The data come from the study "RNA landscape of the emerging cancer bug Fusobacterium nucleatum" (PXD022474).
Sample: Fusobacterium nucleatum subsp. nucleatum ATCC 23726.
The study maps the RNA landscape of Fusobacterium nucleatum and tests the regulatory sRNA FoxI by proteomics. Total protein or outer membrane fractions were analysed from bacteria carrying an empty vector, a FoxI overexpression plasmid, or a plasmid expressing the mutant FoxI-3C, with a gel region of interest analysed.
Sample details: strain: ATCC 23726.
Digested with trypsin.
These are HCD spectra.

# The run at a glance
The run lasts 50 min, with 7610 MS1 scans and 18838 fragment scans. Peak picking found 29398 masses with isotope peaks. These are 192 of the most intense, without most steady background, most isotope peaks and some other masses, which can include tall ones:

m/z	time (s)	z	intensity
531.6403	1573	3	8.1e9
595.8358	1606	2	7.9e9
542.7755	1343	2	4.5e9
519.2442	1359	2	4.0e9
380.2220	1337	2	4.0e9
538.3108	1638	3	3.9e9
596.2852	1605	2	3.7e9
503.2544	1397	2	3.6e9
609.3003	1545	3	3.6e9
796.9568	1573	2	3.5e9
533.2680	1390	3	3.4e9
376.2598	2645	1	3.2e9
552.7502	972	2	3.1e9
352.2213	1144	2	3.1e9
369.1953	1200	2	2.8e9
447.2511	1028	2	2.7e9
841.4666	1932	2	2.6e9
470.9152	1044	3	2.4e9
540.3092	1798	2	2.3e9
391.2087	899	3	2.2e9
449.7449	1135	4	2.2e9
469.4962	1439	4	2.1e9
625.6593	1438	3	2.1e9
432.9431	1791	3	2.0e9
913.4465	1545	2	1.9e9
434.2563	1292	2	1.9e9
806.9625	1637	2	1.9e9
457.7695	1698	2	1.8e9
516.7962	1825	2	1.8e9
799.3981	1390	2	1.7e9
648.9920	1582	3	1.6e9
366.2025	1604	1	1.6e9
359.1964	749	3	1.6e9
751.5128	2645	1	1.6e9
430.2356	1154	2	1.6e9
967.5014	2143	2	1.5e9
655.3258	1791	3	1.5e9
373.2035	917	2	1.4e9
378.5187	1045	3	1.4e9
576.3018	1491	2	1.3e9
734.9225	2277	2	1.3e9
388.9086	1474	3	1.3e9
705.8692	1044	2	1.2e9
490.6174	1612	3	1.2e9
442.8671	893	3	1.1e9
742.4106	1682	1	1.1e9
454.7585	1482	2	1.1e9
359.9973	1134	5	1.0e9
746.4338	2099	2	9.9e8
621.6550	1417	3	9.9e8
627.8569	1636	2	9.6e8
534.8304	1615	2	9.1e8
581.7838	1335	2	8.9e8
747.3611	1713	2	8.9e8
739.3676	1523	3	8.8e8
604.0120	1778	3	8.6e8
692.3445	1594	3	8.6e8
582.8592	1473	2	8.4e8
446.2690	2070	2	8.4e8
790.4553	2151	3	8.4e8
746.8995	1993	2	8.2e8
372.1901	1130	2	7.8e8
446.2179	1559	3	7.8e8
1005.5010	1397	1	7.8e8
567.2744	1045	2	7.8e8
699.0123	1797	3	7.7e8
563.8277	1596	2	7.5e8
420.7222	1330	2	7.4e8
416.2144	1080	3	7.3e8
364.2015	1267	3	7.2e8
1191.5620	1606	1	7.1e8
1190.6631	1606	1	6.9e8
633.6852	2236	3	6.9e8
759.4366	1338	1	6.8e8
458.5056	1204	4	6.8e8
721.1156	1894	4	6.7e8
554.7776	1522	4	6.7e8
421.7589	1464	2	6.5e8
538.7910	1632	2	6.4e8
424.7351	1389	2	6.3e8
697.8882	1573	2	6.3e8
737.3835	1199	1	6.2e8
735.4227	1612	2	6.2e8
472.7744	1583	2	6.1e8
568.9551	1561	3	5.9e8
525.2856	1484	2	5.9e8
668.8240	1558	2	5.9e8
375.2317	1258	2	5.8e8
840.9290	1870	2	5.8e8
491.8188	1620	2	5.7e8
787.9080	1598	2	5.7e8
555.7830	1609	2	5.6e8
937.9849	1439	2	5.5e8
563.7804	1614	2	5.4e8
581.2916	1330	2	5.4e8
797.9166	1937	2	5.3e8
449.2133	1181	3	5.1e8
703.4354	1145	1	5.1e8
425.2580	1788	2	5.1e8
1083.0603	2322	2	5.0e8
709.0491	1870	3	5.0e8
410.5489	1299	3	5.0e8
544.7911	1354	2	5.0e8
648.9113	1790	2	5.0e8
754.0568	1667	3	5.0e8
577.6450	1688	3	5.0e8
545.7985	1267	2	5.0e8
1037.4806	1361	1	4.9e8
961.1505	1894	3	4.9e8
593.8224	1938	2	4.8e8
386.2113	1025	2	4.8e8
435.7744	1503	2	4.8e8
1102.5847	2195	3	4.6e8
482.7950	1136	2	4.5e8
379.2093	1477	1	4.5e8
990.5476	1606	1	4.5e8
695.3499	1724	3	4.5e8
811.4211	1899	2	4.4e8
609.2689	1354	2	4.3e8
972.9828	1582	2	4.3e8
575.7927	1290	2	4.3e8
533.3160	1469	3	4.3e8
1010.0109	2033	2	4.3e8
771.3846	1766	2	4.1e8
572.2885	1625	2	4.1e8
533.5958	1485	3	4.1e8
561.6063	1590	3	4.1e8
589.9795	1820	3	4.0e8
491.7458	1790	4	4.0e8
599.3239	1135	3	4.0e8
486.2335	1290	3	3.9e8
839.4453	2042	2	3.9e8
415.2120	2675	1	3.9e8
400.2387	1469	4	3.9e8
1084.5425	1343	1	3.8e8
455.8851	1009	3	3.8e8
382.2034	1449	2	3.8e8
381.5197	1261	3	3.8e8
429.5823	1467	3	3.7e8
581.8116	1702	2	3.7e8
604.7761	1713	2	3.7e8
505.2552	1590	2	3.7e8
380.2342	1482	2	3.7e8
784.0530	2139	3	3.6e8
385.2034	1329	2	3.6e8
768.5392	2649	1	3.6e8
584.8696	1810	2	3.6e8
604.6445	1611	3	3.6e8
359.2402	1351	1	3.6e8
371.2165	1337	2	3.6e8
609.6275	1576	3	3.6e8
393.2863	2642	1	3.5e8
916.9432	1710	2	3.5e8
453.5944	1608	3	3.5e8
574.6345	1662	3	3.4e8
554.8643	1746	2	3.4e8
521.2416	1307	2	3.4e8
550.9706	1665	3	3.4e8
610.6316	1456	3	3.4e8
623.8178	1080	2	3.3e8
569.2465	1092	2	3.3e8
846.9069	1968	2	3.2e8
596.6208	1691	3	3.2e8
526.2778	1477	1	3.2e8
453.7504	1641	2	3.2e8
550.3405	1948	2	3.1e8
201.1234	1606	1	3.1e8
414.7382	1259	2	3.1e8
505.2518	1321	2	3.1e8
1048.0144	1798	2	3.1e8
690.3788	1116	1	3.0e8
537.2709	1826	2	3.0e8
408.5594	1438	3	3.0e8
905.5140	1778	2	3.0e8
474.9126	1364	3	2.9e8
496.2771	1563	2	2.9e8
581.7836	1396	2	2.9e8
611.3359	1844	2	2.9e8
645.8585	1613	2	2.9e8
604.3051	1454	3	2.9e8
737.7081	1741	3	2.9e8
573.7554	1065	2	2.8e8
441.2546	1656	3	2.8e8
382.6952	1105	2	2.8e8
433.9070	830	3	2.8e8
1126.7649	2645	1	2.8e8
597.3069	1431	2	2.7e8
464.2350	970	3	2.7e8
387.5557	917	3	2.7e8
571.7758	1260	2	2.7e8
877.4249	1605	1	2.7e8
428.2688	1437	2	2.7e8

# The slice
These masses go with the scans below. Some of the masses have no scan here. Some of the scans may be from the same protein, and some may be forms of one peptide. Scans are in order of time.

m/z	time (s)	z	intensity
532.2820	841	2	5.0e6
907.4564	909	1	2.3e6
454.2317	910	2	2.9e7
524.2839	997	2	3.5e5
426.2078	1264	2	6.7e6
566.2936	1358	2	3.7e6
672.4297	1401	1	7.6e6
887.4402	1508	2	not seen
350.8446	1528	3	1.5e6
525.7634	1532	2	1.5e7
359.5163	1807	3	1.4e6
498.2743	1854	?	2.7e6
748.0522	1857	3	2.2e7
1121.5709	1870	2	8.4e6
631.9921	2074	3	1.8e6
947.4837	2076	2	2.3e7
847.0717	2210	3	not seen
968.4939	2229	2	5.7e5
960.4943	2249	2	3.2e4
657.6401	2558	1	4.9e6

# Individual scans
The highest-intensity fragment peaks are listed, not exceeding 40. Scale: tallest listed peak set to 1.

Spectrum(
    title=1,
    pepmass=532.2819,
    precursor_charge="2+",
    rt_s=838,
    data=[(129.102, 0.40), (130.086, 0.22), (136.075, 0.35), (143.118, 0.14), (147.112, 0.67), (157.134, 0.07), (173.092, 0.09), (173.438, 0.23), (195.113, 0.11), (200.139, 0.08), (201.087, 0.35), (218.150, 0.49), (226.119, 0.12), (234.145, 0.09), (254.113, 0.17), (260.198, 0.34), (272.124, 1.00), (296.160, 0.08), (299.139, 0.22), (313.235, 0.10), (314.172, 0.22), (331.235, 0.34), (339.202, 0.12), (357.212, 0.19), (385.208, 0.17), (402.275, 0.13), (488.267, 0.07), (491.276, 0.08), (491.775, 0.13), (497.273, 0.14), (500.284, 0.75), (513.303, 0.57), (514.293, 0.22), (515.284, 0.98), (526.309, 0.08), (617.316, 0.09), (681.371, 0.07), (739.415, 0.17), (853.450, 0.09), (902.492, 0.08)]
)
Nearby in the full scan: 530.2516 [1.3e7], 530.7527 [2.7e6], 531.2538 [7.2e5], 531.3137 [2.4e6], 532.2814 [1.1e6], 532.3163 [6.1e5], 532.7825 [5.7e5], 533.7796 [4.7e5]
Assigned peaks: y1 at 147.112, y2 at 218.150, b4 at 488.267, b5 at 617.316, y1-H2O at 129.102, y1-NH3 at 130.086, y2-H2O at 200.139, b6-CH4SO at 681.371, b8-CH4SO at 853.450, a3 at 313.235, parent-CH4SO^2+ at 500.284
Best match: RAIM[Oxidation]EQTAK
Est. probability: 99%
Source protein: Lipoprotein (FN1899, Q8RHU4)

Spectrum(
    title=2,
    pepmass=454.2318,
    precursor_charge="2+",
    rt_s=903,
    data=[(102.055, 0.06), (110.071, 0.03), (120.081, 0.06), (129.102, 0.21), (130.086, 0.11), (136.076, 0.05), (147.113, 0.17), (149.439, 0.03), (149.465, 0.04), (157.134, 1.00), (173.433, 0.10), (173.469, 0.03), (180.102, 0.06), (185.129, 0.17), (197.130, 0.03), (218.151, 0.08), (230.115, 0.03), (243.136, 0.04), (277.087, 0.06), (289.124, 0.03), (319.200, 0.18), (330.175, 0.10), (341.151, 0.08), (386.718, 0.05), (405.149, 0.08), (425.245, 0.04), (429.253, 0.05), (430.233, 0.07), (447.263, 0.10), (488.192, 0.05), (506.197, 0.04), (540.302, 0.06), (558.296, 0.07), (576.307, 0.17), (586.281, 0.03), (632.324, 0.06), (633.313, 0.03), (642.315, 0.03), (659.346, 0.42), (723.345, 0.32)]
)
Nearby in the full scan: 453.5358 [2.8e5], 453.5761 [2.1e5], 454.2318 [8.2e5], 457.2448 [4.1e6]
Assigned peaks: y1 at 147.113, y2 at 218.151, y3 at 319.200, y4 at 447.263, y5 at 576.307, y6 at 723.345, b2 at 185.129, y1-H2O at 129.102, y1-NH3 at 130.086, y4-H2O at 429.253, y4-NH3 at 430.233, y5-H2O at 558.296, y6-CH4SO at 659.346, a2 at 157.134, int QT at 230.115, int M[Oxidation]E at 277.087, int M[Oxidation]EQ at 405.149, int M[Oxidation]EQT at 506.197, E immonium at 102.055
Best match: AIM[Oxidation]EQTAK
Est. probability: 99%
Source protein: Lipoprotein (FN1899, Q8RHU4)

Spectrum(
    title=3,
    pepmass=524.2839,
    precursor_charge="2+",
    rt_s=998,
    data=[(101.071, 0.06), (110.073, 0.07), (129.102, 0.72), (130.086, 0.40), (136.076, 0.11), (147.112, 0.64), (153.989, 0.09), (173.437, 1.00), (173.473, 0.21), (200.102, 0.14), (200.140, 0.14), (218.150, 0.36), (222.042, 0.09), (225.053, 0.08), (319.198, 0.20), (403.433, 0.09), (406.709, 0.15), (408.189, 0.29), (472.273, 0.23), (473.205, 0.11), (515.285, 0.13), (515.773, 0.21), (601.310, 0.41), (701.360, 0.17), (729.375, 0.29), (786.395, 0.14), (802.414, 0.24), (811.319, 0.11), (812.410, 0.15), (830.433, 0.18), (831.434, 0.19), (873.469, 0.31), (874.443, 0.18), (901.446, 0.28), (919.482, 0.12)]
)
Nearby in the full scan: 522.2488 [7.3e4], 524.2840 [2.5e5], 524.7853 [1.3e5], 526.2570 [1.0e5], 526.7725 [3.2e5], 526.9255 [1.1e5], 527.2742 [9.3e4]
Against scan 1, this peptide measures about 16.00 Da lighter. Shared peaks include that scan's y1 and y2. Shifted by that mass: scan 1's b4 to 472.273, b5 to 601.310.
Assigned peaks: y1 at 147.112, y2 at 218.150, y3 at 319.198, b4 at 472.273, b5 at 601.310, b6 at 729.375, b7 at 830.433, b8 at 901.446, y1-H2O at 129.102, y1-NH3 at 130.086, y2-H2O at 200.140, y7-H2O at 802.414, y8-NH3 at 874.443, b7-H2O at 812.410, b7-H2O^2+ at 406.709, a8 at 873.469, parent-H2O^2+ at 515.285, parent-NH3^2+ at 515.773, Q immonium at 101.071, b7 iso1 at 831.434
Best match: RAIMEQTAK
Est. probability: 99%
Source protein: Lipoprotein (FN1899, Q8RHU4)

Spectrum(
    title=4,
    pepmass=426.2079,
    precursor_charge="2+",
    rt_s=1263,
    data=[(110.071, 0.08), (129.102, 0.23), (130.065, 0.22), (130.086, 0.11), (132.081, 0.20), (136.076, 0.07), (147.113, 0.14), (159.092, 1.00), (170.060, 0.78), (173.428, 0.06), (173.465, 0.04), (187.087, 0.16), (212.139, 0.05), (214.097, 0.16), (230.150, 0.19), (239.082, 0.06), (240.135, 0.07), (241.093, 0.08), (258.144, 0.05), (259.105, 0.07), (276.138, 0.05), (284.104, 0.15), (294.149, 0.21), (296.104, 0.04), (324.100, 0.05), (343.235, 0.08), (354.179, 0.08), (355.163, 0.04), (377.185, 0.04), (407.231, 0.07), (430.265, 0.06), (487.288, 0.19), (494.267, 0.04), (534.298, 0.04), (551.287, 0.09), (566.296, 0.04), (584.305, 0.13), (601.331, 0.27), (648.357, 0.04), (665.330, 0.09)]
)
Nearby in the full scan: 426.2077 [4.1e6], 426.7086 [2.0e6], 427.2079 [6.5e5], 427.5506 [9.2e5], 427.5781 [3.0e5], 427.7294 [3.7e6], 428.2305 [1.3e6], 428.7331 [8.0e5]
Assigned peaks: y1 at 147.113, y2 at 294.149, y3 at 407.231, y4 at 494.267, y5 at 551.287, y6 at 665.330, y1-H2O at 129.102, y1-NH3 at 130.086, y2-CH4SO at 230.150, y2-H2O at 276.138, y3-CH4SO at 343.235, y4-CH4SO at 430.265, y5-CH4SO at 487.288, y6-CH4SO at 601.331, b2-NH3 at 284.104, int GSL-H2O at 240.135, int NGS-H2O at 241.093, int GSL at 258.144, int NGS at 259.105, W immonium at 159.092
Best match: WNGSLM[Oxidation]K
Est. probability: 50%
Next best: WNGSIM[Oxidation]K 50%
Mass alone cannot separate the I and L versions.
Source protein: Lipoprotein (FN1899, Q8RHU4)

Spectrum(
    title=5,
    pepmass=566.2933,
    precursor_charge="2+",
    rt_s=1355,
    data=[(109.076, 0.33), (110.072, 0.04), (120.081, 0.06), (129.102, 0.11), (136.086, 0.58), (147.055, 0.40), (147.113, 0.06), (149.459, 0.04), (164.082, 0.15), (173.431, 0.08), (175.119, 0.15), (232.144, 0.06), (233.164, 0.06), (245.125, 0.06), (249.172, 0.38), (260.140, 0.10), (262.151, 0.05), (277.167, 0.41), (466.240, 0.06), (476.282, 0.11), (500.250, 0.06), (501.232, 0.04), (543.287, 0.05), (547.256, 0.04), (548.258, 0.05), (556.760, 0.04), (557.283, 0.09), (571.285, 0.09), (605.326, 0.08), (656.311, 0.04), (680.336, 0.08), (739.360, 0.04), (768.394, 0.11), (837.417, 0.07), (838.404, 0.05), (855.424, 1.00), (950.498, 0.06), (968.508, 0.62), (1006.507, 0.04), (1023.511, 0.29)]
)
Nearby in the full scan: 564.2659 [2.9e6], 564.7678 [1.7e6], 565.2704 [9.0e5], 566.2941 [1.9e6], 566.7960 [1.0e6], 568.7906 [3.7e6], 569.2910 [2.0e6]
Assigned peaks: y1 at 175.119, y2 at 262.151, y4 at 476.282, y5 at 605.326, y6 at 768.394, y7 at 855.424, y8 at 968.508, b1 at 164.082, b2 at 277.167, b5 at 656.311, y2-NH3 at 245.125, y7-H2O at 837.417, y7-NH3 at 838.404, y8-H2O at 950.498, a1 at 136.086, a2 at 249.172, parent-H2O^2+ at 557.283, H immonium at 110.072
Best match: [Delta:H(2)C(2)]-HLSYETISR
Est. probability: 30%
Next best: another sequence or form 70%
Source protein: Lipoprotein (FN1899, Q8RHU4), if the peptide is right

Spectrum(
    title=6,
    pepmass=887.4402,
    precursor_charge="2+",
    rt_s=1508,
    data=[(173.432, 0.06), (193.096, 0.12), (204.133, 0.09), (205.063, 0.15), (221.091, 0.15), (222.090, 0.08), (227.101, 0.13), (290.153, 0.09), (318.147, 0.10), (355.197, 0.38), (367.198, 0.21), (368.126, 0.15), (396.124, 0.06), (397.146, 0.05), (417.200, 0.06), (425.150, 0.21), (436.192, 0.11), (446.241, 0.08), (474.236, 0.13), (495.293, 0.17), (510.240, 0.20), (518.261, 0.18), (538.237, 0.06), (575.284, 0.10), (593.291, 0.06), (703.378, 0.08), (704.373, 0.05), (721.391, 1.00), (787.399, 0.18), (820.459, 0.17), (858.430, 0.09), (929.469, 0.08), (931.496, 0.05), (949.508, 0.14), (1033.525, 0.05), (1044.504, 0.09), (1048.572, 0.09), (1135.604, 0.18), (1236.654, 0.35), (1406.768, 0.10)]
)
Assigned peaks: y2 at 204.133, y3 at 367.198, y4 at 495.293, y6 at 721.391, y7 at 820.459, y8 at 949.508, y9 at 1048.572, y10 at 1135.604, y11 at 1236.654, y13 at 1406.768, b2 at 221.091, b3 at 368.126, b4 at 425.150, b5 at 538.237, y6-H2O at 703.378, y6-NH3 at 704.373, y8-H2O at 931.496, b5-CH4SO at 474.236, b6-CH4SO at 575.284, a2 at 193.096, a5 at 510.240, int M[Oxidation]G at 205.063, int PE at 227.101, int M[Oxidation]GI at 318.147, int PEK at 355.197, int TSVE at 417.200, int PEKY at 518.261
Best match: GYM[Oxidation]GITSVEVPEKYGK
Est. probability: 99%
Source protein: Lipoprotein (FN1899, Q8RHU4)

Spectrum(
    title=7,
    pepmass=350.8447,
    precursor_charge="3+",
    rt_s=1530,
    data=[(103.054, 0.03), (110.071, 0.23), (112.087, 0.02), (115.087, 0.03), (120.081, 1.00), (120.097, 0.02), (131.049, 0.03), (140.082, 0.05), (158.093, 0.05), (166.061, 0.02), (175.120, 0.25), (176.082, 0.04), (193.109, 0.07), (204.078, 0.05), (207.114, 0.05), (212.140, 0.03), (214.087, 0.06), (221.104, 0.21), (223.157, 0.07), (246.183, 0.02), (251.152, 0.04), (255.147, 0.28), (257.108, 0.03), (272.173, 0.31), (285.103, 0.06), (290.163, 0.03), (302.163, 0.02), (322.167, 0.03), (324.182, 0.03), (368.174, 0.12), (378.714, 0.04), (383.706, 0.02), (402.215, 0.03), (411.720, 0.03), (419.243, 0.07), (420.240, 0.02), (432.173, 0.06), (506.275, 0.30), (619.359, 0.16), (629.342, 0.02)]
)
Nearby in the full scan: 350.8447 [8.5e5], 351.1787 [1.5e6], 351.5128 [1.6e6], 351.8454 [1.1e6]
Assigned peaks: y1 at 175.120, y2 at 272.173, y3 at 419.243, y4 at 506.275, y5 at 619.359, y6^2+ at 378.714, b3 at 432.173, y1-NH3 at 158.093, y2-NH3 at 255.147, y3-NH3 at 402.215, b3-CH4SO at 368.174, int HI-CO at 223.157, int HI at 251.152, int M[Oxidation]H-CO at 257.108, int M[Oxidation]H at 285.103, H immonium at 110.071, R-NH3 immonium at 112.087, F immonium at 120.081
Best match: FM[Oxidation]HISFPR
Est. probability: 99%
Source protein: Lipoprotein (FN1899, Q8RHU4)

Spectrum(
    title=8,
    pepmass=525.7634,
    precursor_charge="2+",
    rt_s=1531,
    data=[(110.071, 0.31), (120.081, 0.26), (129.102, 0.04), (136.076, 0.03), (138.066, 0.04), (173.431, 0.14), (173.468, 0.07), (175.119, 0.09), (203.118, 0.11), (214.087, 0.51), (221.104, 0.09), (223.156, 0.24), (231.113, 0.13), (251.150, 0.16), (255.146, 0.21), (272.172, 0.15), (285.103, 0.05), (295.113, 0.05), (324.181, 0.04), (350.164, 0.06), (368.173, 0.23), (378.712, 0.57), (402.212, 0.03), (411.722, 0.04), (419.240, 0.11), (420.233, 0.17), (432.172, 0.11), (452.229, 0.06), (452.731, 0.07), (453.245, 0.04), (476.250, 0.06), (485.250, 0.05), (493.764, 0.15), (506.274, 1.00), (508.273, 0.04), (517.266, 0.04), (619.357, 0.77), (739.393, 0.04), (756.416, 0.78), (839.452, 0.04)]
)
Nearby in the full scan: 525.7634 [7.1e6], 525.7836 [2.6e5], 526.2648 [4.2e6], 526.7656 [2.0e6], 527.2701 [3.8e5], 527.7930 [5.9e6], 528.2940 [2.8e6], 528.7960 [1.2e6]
Same neutral mass as scan 7, at another charge and at about the same time. The peaks in common include scan 7's b3, y1, y2, y3, y4, y5 and y6^2+.
Assigned peaks: y1 at 175.119, y2 at 272.172, y3 at 419.240, y4 at 506.274, y5 at 619.357, y6 at 756.416, y6^2+ at 378.712, y7^2+ at 452.229, b2 at 295.113, b3 at 432.172, y2-NH3 at 255.146, y3-NH3 at 402.212, y6-NH3 at 739.393, y7-CH4SO at 839.452, y7-CH4SO^2+ at 420.233, b2-CH4SO at 231.113, b3-CH4SO at 368.173, parent-CH4SO^2+ at 493.764, int HI-CO at 223.156, int HI at 251.150, int M[Oxidation]H at 285.103, int HISF at 485.250, H immonium at 110.071, F immonium at 120.081, y7^2+ iso1 at 452.731
Best match: FM[Oxidation]HISFPR
Est. probability: 99%
Source protein: Lipoprotein (FN1899, Q8RHU4)

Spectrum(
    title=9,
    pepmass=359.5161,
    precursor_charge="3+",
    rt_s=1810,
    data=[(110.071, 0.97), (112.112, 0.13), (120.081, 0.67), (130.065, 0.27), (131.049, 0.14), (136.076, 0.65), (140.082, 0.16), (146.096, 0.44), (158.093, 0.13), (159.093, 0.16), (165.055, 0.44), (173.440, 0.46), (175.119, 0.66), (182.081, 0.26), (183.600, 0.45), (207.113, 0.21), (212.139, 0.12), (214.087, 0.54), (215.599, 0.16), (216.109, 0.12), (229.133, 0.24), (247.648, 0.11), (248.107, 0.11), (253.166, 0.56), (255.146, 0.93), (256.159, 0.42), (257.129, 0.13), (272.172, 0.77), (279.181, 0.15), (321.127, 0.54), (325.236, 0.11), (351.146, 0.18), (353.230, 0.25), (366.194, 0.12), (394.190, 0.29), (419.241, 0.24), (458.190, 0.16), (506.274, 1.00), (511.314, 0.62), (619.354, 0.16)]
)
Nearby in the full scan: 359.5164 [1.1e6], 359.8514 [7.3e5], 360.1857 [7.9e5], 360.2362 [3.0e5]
Against scan 7, the neutral mass is about 26.01 Da heavier. Shared peaks include that scan's y1, y2, y3, y4 and y5. Moved by the same mass: that scan's b3 to 458.190.
Assigned peaks: y1 at 175.119, y2 at 272.172, y3 at 419.241, y4 at 506.274, y5 at 619.354, b2 at 321.127, b3 at 458.190, y1-NH3 at 158.093, y2-NH3 at 255.146, b2-CH4SO at 257.129, b3-CH4SO at 394.190, a1 at 146.096, H immonium at 110.071, F immonium at 120.081
Best match: [Delta:H(2)C(2)]-FM[Oxidation]HISFPR
Est. probability: 90%
Source protein: Lipoprotein (FN1899, Q8RHU4)

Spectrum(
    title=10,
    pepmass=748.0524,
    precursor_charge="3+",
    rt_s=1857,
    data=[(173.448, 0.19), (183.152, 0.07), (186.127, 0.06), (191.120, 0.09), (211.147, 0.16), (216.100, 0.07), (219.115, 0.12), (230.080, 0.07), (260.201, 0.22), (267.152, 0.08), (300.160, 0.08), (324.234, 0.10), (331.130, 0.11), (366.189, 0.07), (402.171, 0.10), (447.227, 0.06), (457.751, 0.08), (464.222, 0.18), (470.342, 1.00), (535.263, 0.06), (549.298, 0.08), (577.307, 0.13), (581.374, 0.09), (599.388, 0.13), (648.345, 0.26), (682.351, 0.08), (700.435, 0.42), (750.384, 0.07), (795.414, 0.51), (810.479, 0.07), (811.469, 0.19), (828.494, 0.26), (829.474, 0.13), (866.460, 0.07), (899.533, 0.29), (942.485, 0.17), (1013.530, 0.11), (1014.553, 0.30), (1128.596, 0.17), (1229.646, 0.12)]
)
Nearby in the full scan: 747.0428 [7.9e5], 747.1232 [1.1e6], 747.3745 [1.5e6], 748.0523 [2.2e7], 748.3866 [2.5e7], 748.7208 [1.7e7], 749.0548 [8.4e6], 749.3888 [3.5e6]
Assigned peaks: y2 at 260.201, y4 at 470.342, y5 at 599.388, y6 at 700.435, y7 at 828.494, y8 at 899.533, y9 at 1014.553, y10 at 1128.596, y11 at 1229.646, b4 at 464.222, b5 at 577.307, b6 at 648.345, b7 at 795.414, b8 at 942.485, b9 at 1013.530, y5-H2O at 581.374, y7-H2O at 810.479, y7-NH3 at 811.469, int PL-CO at 183.152, int GK at 186.127, int AF-CO at 191.120, int PL at 211.147, int TN at 216.100, int AF at 219.115, int ND at 230.080, int DIA at 300.160, int PLL at 324.234, int TND at 331.130, int AFF at 366.189, int ATND at 402.171, int DIAF at 447.227
Best match: YGKDIAFFATNDAQTEPLLK
Est. probability: 85%
Next best: YGKDIAFFATNDAQTEPLIK 15%
Mass alone cannot separate the I and L versions.
Source protein: Lipoprotein (FN1899, Q8RHU4)

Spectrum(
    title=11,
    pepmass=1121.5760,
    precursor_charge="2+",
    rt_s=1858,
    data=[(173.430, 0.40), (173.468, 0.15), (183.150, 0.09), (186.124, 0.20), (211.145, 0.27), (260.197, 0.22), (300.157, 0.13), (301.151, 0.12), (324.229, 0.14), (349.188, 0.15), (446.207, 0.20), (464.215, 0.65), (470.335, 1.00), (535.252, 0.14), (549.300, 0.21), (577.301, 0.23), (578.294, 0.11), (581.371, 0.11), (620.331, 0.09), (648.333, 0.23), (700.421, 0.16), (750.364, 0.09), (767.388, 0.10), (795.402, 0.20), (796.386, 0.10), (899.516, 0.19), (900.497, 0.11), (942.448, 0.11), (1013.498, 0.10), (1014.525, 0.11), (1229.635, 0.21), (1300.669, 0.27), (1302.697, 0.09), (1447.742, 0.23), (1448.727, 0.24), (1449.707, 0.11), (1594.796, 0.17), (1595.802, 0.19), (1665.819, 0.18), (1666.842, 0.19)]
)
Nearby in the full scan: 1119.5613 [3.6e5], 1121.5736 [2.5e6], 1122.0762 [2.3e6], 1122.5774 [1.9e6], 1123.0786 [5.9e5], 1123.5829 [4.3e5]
Same neutral mass as scan 10, in a different charge state and at about the same time. Recurring here: that scan's b5, b6, b7, y2, y4, y6, y8 and y11.
Assigned peaks: y2 at 260.197, y4 at 470.335, y6 at 700.421, y8 at 899.516, y11 at 1229.635, y12 at 1300.669, y13 at 1447.742, y14 at 1594.796, y15 at 1665.819, b3 at 349.188, b4 at 464.215, b5 at 577.301, b6 at 648.333, b7 at 795.402, b9 at 1013.498, y5-H2O at 581.371, b4-H2O at 446.207, a5 at 549.300, int PL-CO at 183.150, int GK at 186.124, int PL at 211.145, int DIA at 300.157, int GKD at 301.151, int PLL at 324.229, y14 iso1 at 1595.802
Best match: YGKDIAFFATNDAQTEPLLK
Est. probability: 85%
Next best: YGKDIAFFATNDAQTEPLIK 15%
Mass alone cannot separate the I and L versions.
Source protein: Lipoprotein (FN1899, Q8RHU4)

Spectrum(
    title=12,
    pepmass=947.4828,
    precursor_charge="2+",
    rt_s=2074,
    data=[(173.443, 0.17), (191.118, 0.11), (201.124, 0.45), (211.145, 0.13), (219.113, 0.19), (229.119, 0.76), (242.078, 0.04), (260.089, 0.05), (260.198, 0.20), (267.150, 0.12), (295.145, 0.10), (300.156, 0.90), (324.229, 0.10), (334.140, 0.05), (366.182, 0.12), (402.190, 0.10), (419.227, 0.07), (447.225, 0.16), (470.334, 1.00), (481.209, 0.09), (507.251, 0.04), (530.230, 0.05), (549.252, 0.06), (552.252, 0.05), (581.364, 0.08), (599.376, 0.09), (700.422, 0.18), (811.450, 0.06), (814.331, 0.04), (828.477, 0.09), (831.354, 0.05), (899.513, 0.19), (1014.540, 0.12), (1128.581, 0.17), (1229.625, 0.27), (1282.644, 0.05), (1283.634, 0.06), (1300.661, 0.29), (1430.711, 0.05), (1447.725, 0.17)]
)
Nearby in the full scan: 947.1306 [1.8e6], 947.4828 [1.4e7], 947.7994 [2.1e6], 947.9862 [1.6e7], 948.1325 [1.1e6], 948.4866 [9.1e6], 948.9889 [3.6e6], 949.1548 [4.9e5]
Compared with scan 10, this peptide measures about 348.18 Da lighter. Shared peaks include scan 10's y4, y5, y6, y7, y8, y9, y10 and y11. Moved by the same mass: that scan's b5 to 229.119 (b2 here), b6 to 300.156 (b3 here), b7 to 447.225 (b4 here).
Assigned peaks: y2 at 260.198, y4 at 470.334, y5 at 599.376, y6 at 700.422, y7 at 828.477, y8 at 899.513, y9 at 1014.540, y10 at 1128.581, y11 at 1229.625, y12 at 1300.661, y13 at 1447.725, b2 at 229.119, b3 at 300.156, b4 at 447.225, y5-H2O at 581.364, y7-NH3 at 811.450, y12-H2O at 1282.644, y12-NH3 at 1283.634, y13-NH3 at 1430.711, a2 at 201.124, a4 at 419.227, int AF-CO at 191.118, int PL at 211.145, int AF at 219.113, int FF-CO at 267.150, int FF at 295.145, int PLL at 324.229, int AFF at 366.182
Best match: DIAFFATNDAQTEPLLK
Est. probability: 85%
Next best: DIAFFATNDAQTEPLIK 15%
Mass alone cannot separate the I and L versions.
Source protein: Lipoprotein (FN1899, Q8RHU4)

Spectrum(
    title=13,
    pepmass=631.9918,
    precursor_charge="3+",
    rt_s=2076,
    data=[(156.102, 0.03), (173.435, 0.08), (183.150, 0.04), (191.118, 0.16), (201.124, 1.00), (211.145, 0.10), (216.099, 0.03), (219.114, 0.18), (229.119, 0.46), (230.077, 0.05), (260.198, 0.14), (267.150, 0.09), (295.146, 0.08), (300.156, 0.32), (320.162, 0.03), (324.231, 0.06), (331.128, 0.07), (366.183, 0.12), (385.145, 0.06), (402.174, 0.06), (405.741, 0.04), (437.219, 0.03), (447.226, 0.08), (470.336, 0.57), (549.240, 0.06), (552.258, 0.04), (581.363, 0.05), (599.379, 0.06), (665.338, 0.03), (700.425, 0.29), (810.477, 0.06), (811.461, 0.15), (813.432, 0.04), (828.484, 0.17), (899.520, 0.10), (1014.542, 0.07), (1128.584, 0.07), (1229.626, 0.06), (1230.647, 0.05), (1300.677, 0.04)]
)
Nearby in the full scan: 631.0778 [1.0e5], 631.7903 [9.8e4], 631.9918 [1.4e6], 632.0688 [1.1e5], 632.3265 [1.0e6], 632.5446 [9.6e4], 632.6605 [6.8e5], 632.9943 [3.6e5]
The same neutral mass as scan 12, in a different charge state and at about the same time. Shared peaks include that scan's y5, y6, y7, y8, y9, y10, y11 and y12.
Assigned peaks: y2 at 260.198, y4 at 470.336, y5 at 599.379, y6 at 700.425, y7 at 828.484, y8 at 899.520, y9 at 1014.542, y10 at 1128.584, y11 at 1229.626, y12 at 1300.677, b2 at 229.119, b3 at 300.156, b4 at 447.226, b6 at 665.338, y5-H2O at 581.363, y7-H2O at 810.477, y7-NH3 at 811.461, y7-H2O^2+ at 405.741, a2 at 201.124, int PL-CO at 183.150, int AF-CO at 191.118, int PL at 211.145, int TN at 216.099, int AF at 219.114, int ND at 230.077, int FF-CO at 267.150, int FF at 295.146, int FAT at 320.162, int PLL at 324.231, int TND at 331.128, int AFF at 366.183, int AFFA at 437.219
Best match: DIAFFATNDAQTEPLLK
Est. probability: 85%
Next best: DIAFFATNDAQTEPLIK 15%
Mass alone cannot separate the I and L versions.
Source protein: Lipoprotein (FN1899, Q8RHU4)

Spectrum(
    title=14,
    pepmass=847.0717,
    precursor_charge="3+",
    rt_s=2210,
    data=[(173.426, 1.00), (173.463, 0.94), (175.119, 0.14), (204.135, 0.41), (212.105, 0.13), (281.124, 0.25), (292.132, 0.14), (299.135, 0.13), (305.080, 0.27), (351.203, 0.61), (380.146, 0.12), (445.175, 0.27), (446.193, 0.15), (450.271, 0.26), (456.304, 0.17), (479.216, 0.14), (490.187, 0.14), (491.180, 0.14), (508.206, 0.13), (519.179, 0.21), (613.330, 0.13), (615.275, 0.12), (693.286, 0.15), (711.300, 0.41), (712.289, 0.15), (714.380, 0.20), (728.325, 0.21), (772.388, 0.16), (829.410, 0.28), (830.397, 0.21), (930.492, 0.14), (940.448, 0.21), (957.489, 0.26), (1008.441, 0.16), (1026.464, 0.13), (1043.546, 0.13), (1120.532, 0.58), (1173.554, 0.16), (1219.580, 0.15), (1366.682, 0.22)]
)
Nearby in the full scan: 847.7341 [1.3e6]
Assigned peaks: y2 at 204.135, y3 at 351.203, y4 at 450.271, y5 at 613.330, y6 at 714.380, y7 at 829.410, y9 at 1120.532, y11 at 1366.682, y8-NH3 at 940.448, b10-NH3 at 1008.441, int PNS-H2O at 281.124, int PNS at 299.135, int DTY at 380.146, int DTYV at 479.216, int YQDT at 508.206
Best match: NNNGVDIPNSFFVYQDTYVFGK selected as M+1
Est. probability: 60%
Next best: NNN[Deamidated]GVDIPNSFFVYQDTYVFGK 20%; NN[Deamidated]NGVDIPNSFFVYQDTYVFGK 5%; another sequence or form 15%
The 1 Da shift has two readings: isotope or deamidation.
Source protein: Lipoprotein (FN1899, Q8RHU4)

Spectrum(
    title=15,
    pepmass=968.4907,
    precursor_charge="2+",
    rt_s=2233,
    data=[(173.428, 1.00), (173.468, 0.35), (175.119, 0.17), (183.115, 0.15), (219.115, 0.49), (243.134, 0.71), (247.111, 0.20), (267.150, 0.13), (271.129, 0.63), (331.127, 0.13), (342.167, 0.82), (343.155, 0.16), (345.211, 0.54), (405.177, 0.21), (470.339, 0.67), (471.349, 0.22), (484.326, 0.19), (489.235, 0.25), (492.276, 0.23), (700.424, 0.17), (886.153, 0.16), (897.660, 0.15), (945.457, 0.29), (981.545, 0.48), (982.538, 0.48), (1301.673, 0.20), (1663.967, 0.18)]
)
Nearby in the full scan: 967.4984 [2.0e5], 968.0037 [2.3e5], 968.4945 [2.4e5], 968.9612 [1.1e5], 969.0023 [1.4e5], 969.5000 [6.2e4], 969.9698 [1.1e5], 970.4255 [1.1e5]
Assigned peaks: y4 at 470.339, y6 at 700.424, b2 at 271.129, b3 at 342.167, b4 at 489.235, a2 at 243.134, int TND at 331.127
Best match: [Acetyl]-DIAFFATNDAQTEPLLK
Est. probability: 35%
Next best: another sequence or form 65%
Source protein: Lipoprotein (FN1899, Q8RHU4), if the peptide is right

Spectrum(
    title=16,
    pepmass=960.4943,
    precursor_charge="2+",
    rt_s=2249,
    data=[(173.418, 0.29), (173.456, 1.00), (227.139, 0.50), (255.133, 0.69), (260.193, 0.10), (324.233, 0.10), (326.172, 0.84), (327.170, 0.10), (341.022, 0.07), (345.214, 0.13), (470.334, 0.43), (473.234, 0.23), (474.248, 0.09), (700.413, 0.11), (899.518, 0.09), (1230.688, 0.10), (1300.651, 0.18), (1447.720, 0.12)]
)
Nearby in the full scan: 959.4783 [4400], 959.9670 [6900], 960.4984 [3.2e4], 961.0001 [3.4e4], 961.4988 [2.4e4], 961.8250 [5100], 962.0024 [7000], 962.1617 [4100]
Against scan 13, the neutral mass is about 26.02 Da heavier. Recurring here: that scan's y2, y4, y6, y8 and y12. Shifted by that mass: that scan's b2 to 255.133, b3 to 326.172, b4 to 473.234.
Assigned peaks: y2 at 260.193, y4 at 470.334, y6 at 700.413, y8 at 899.518, y12 at 1300.651, y13 at 1447.720, b2 at 255.133, b3 at 326.172, b4 at 473.234, a2 at 227.139
Best match: [Delta:H(2)C(2)]-DIAFFATNDAQTEPLLK
Est. probability: 75%
Next best: [Delta:H(2)C(2)]-DIAFFATNDAQTEPLIK 10%; another sequence or form 15%
Mass alone cannot separate the I and L versions.
Source protein: Lipoprotein (FN1899, Q8RHU4)

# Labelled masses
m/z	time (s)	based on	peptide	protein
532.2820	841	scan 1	RAIM[Oxidation]EQTAK	Lipoprotein (Q8RHU4)
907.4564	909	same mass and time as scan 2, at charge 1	AIM[Oxidation]EQTAK	Lipoprotein (Q8RHU4)
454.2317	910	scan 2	AIM[Oxidation]EQTAK	Lipoprotein (Q8RHU4)
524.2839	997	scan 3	RAIMEQTAK	Lipoprotein (Q8RHU4)
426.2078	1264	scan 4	WNGSLM[Oxidation]K (I or L uncertain)	Lipoprotein (Q8RHU4)
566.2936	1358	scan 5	[Delta:H(2)C(2)]-HLSYETISR (only a guess)	Lipoprotein (Q8RHU4), if the peptide is right
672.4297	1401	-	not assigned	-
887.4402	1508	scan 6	GYM[Oxidation]GITSVEVPEKYGK	Lipoprotein (Q8RHU4)
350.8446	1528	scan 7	FM[Oxidation]HISFPR	Lipoprotein (Q8RHU4)
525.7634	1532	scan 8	FM[Oxidation]HISFPR	Lipoprotein (Q8RHU4)
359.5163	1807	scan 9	[Delta:H(2)C(2)]-FM[Oxidation]HISFPR	Lipoprotein (Q8RHU4)
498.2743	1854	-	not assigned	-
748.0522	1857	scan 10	YGKDIAFFATNDAQTEPLLK	Lipoprotein (Q8RHU4)
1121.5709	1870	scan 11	YGKDIAFFATNDAQTEPLLK	Lipoprotein (Q8RHU4)
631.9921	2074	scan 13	DIAFFATNDAQTEPLLK	Lipoprotein (Q8RHU4)
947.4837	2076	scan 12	DIAFFATNDAQTEPLLK	Lipoprotein (Q8RHU4)
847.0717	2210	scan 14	NNNGVDIPNSFFVYQDTYVFGK selected as M+1 (uncertain)	Lipoprotein (Q8RHU4)
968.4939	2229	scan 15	[Acetyl]-DIAFFATNDAQTEPLLK (only a guess)	Lipoprotein (Q8RHU4), if the peptide is right
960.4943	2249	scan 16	[Delta:H(2)C(2)]-DIAFFATNDAQTEPLLK (I or L uncertain)	Lipoprotein (Q8RHU4)
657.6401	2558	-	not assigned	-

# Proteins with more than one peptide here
- Scans 1, 2, 3, 4, 6, 7, 8, 9, 10, 11, 12, 13, 14 and 16: 8 peptides of Lipoprotein (FN1899, Q8RHU4). These scans cover residues 181-188, 199-207, 245-264 and 369-413 of its 416 residues. Scans 5 and 15 may belong here too.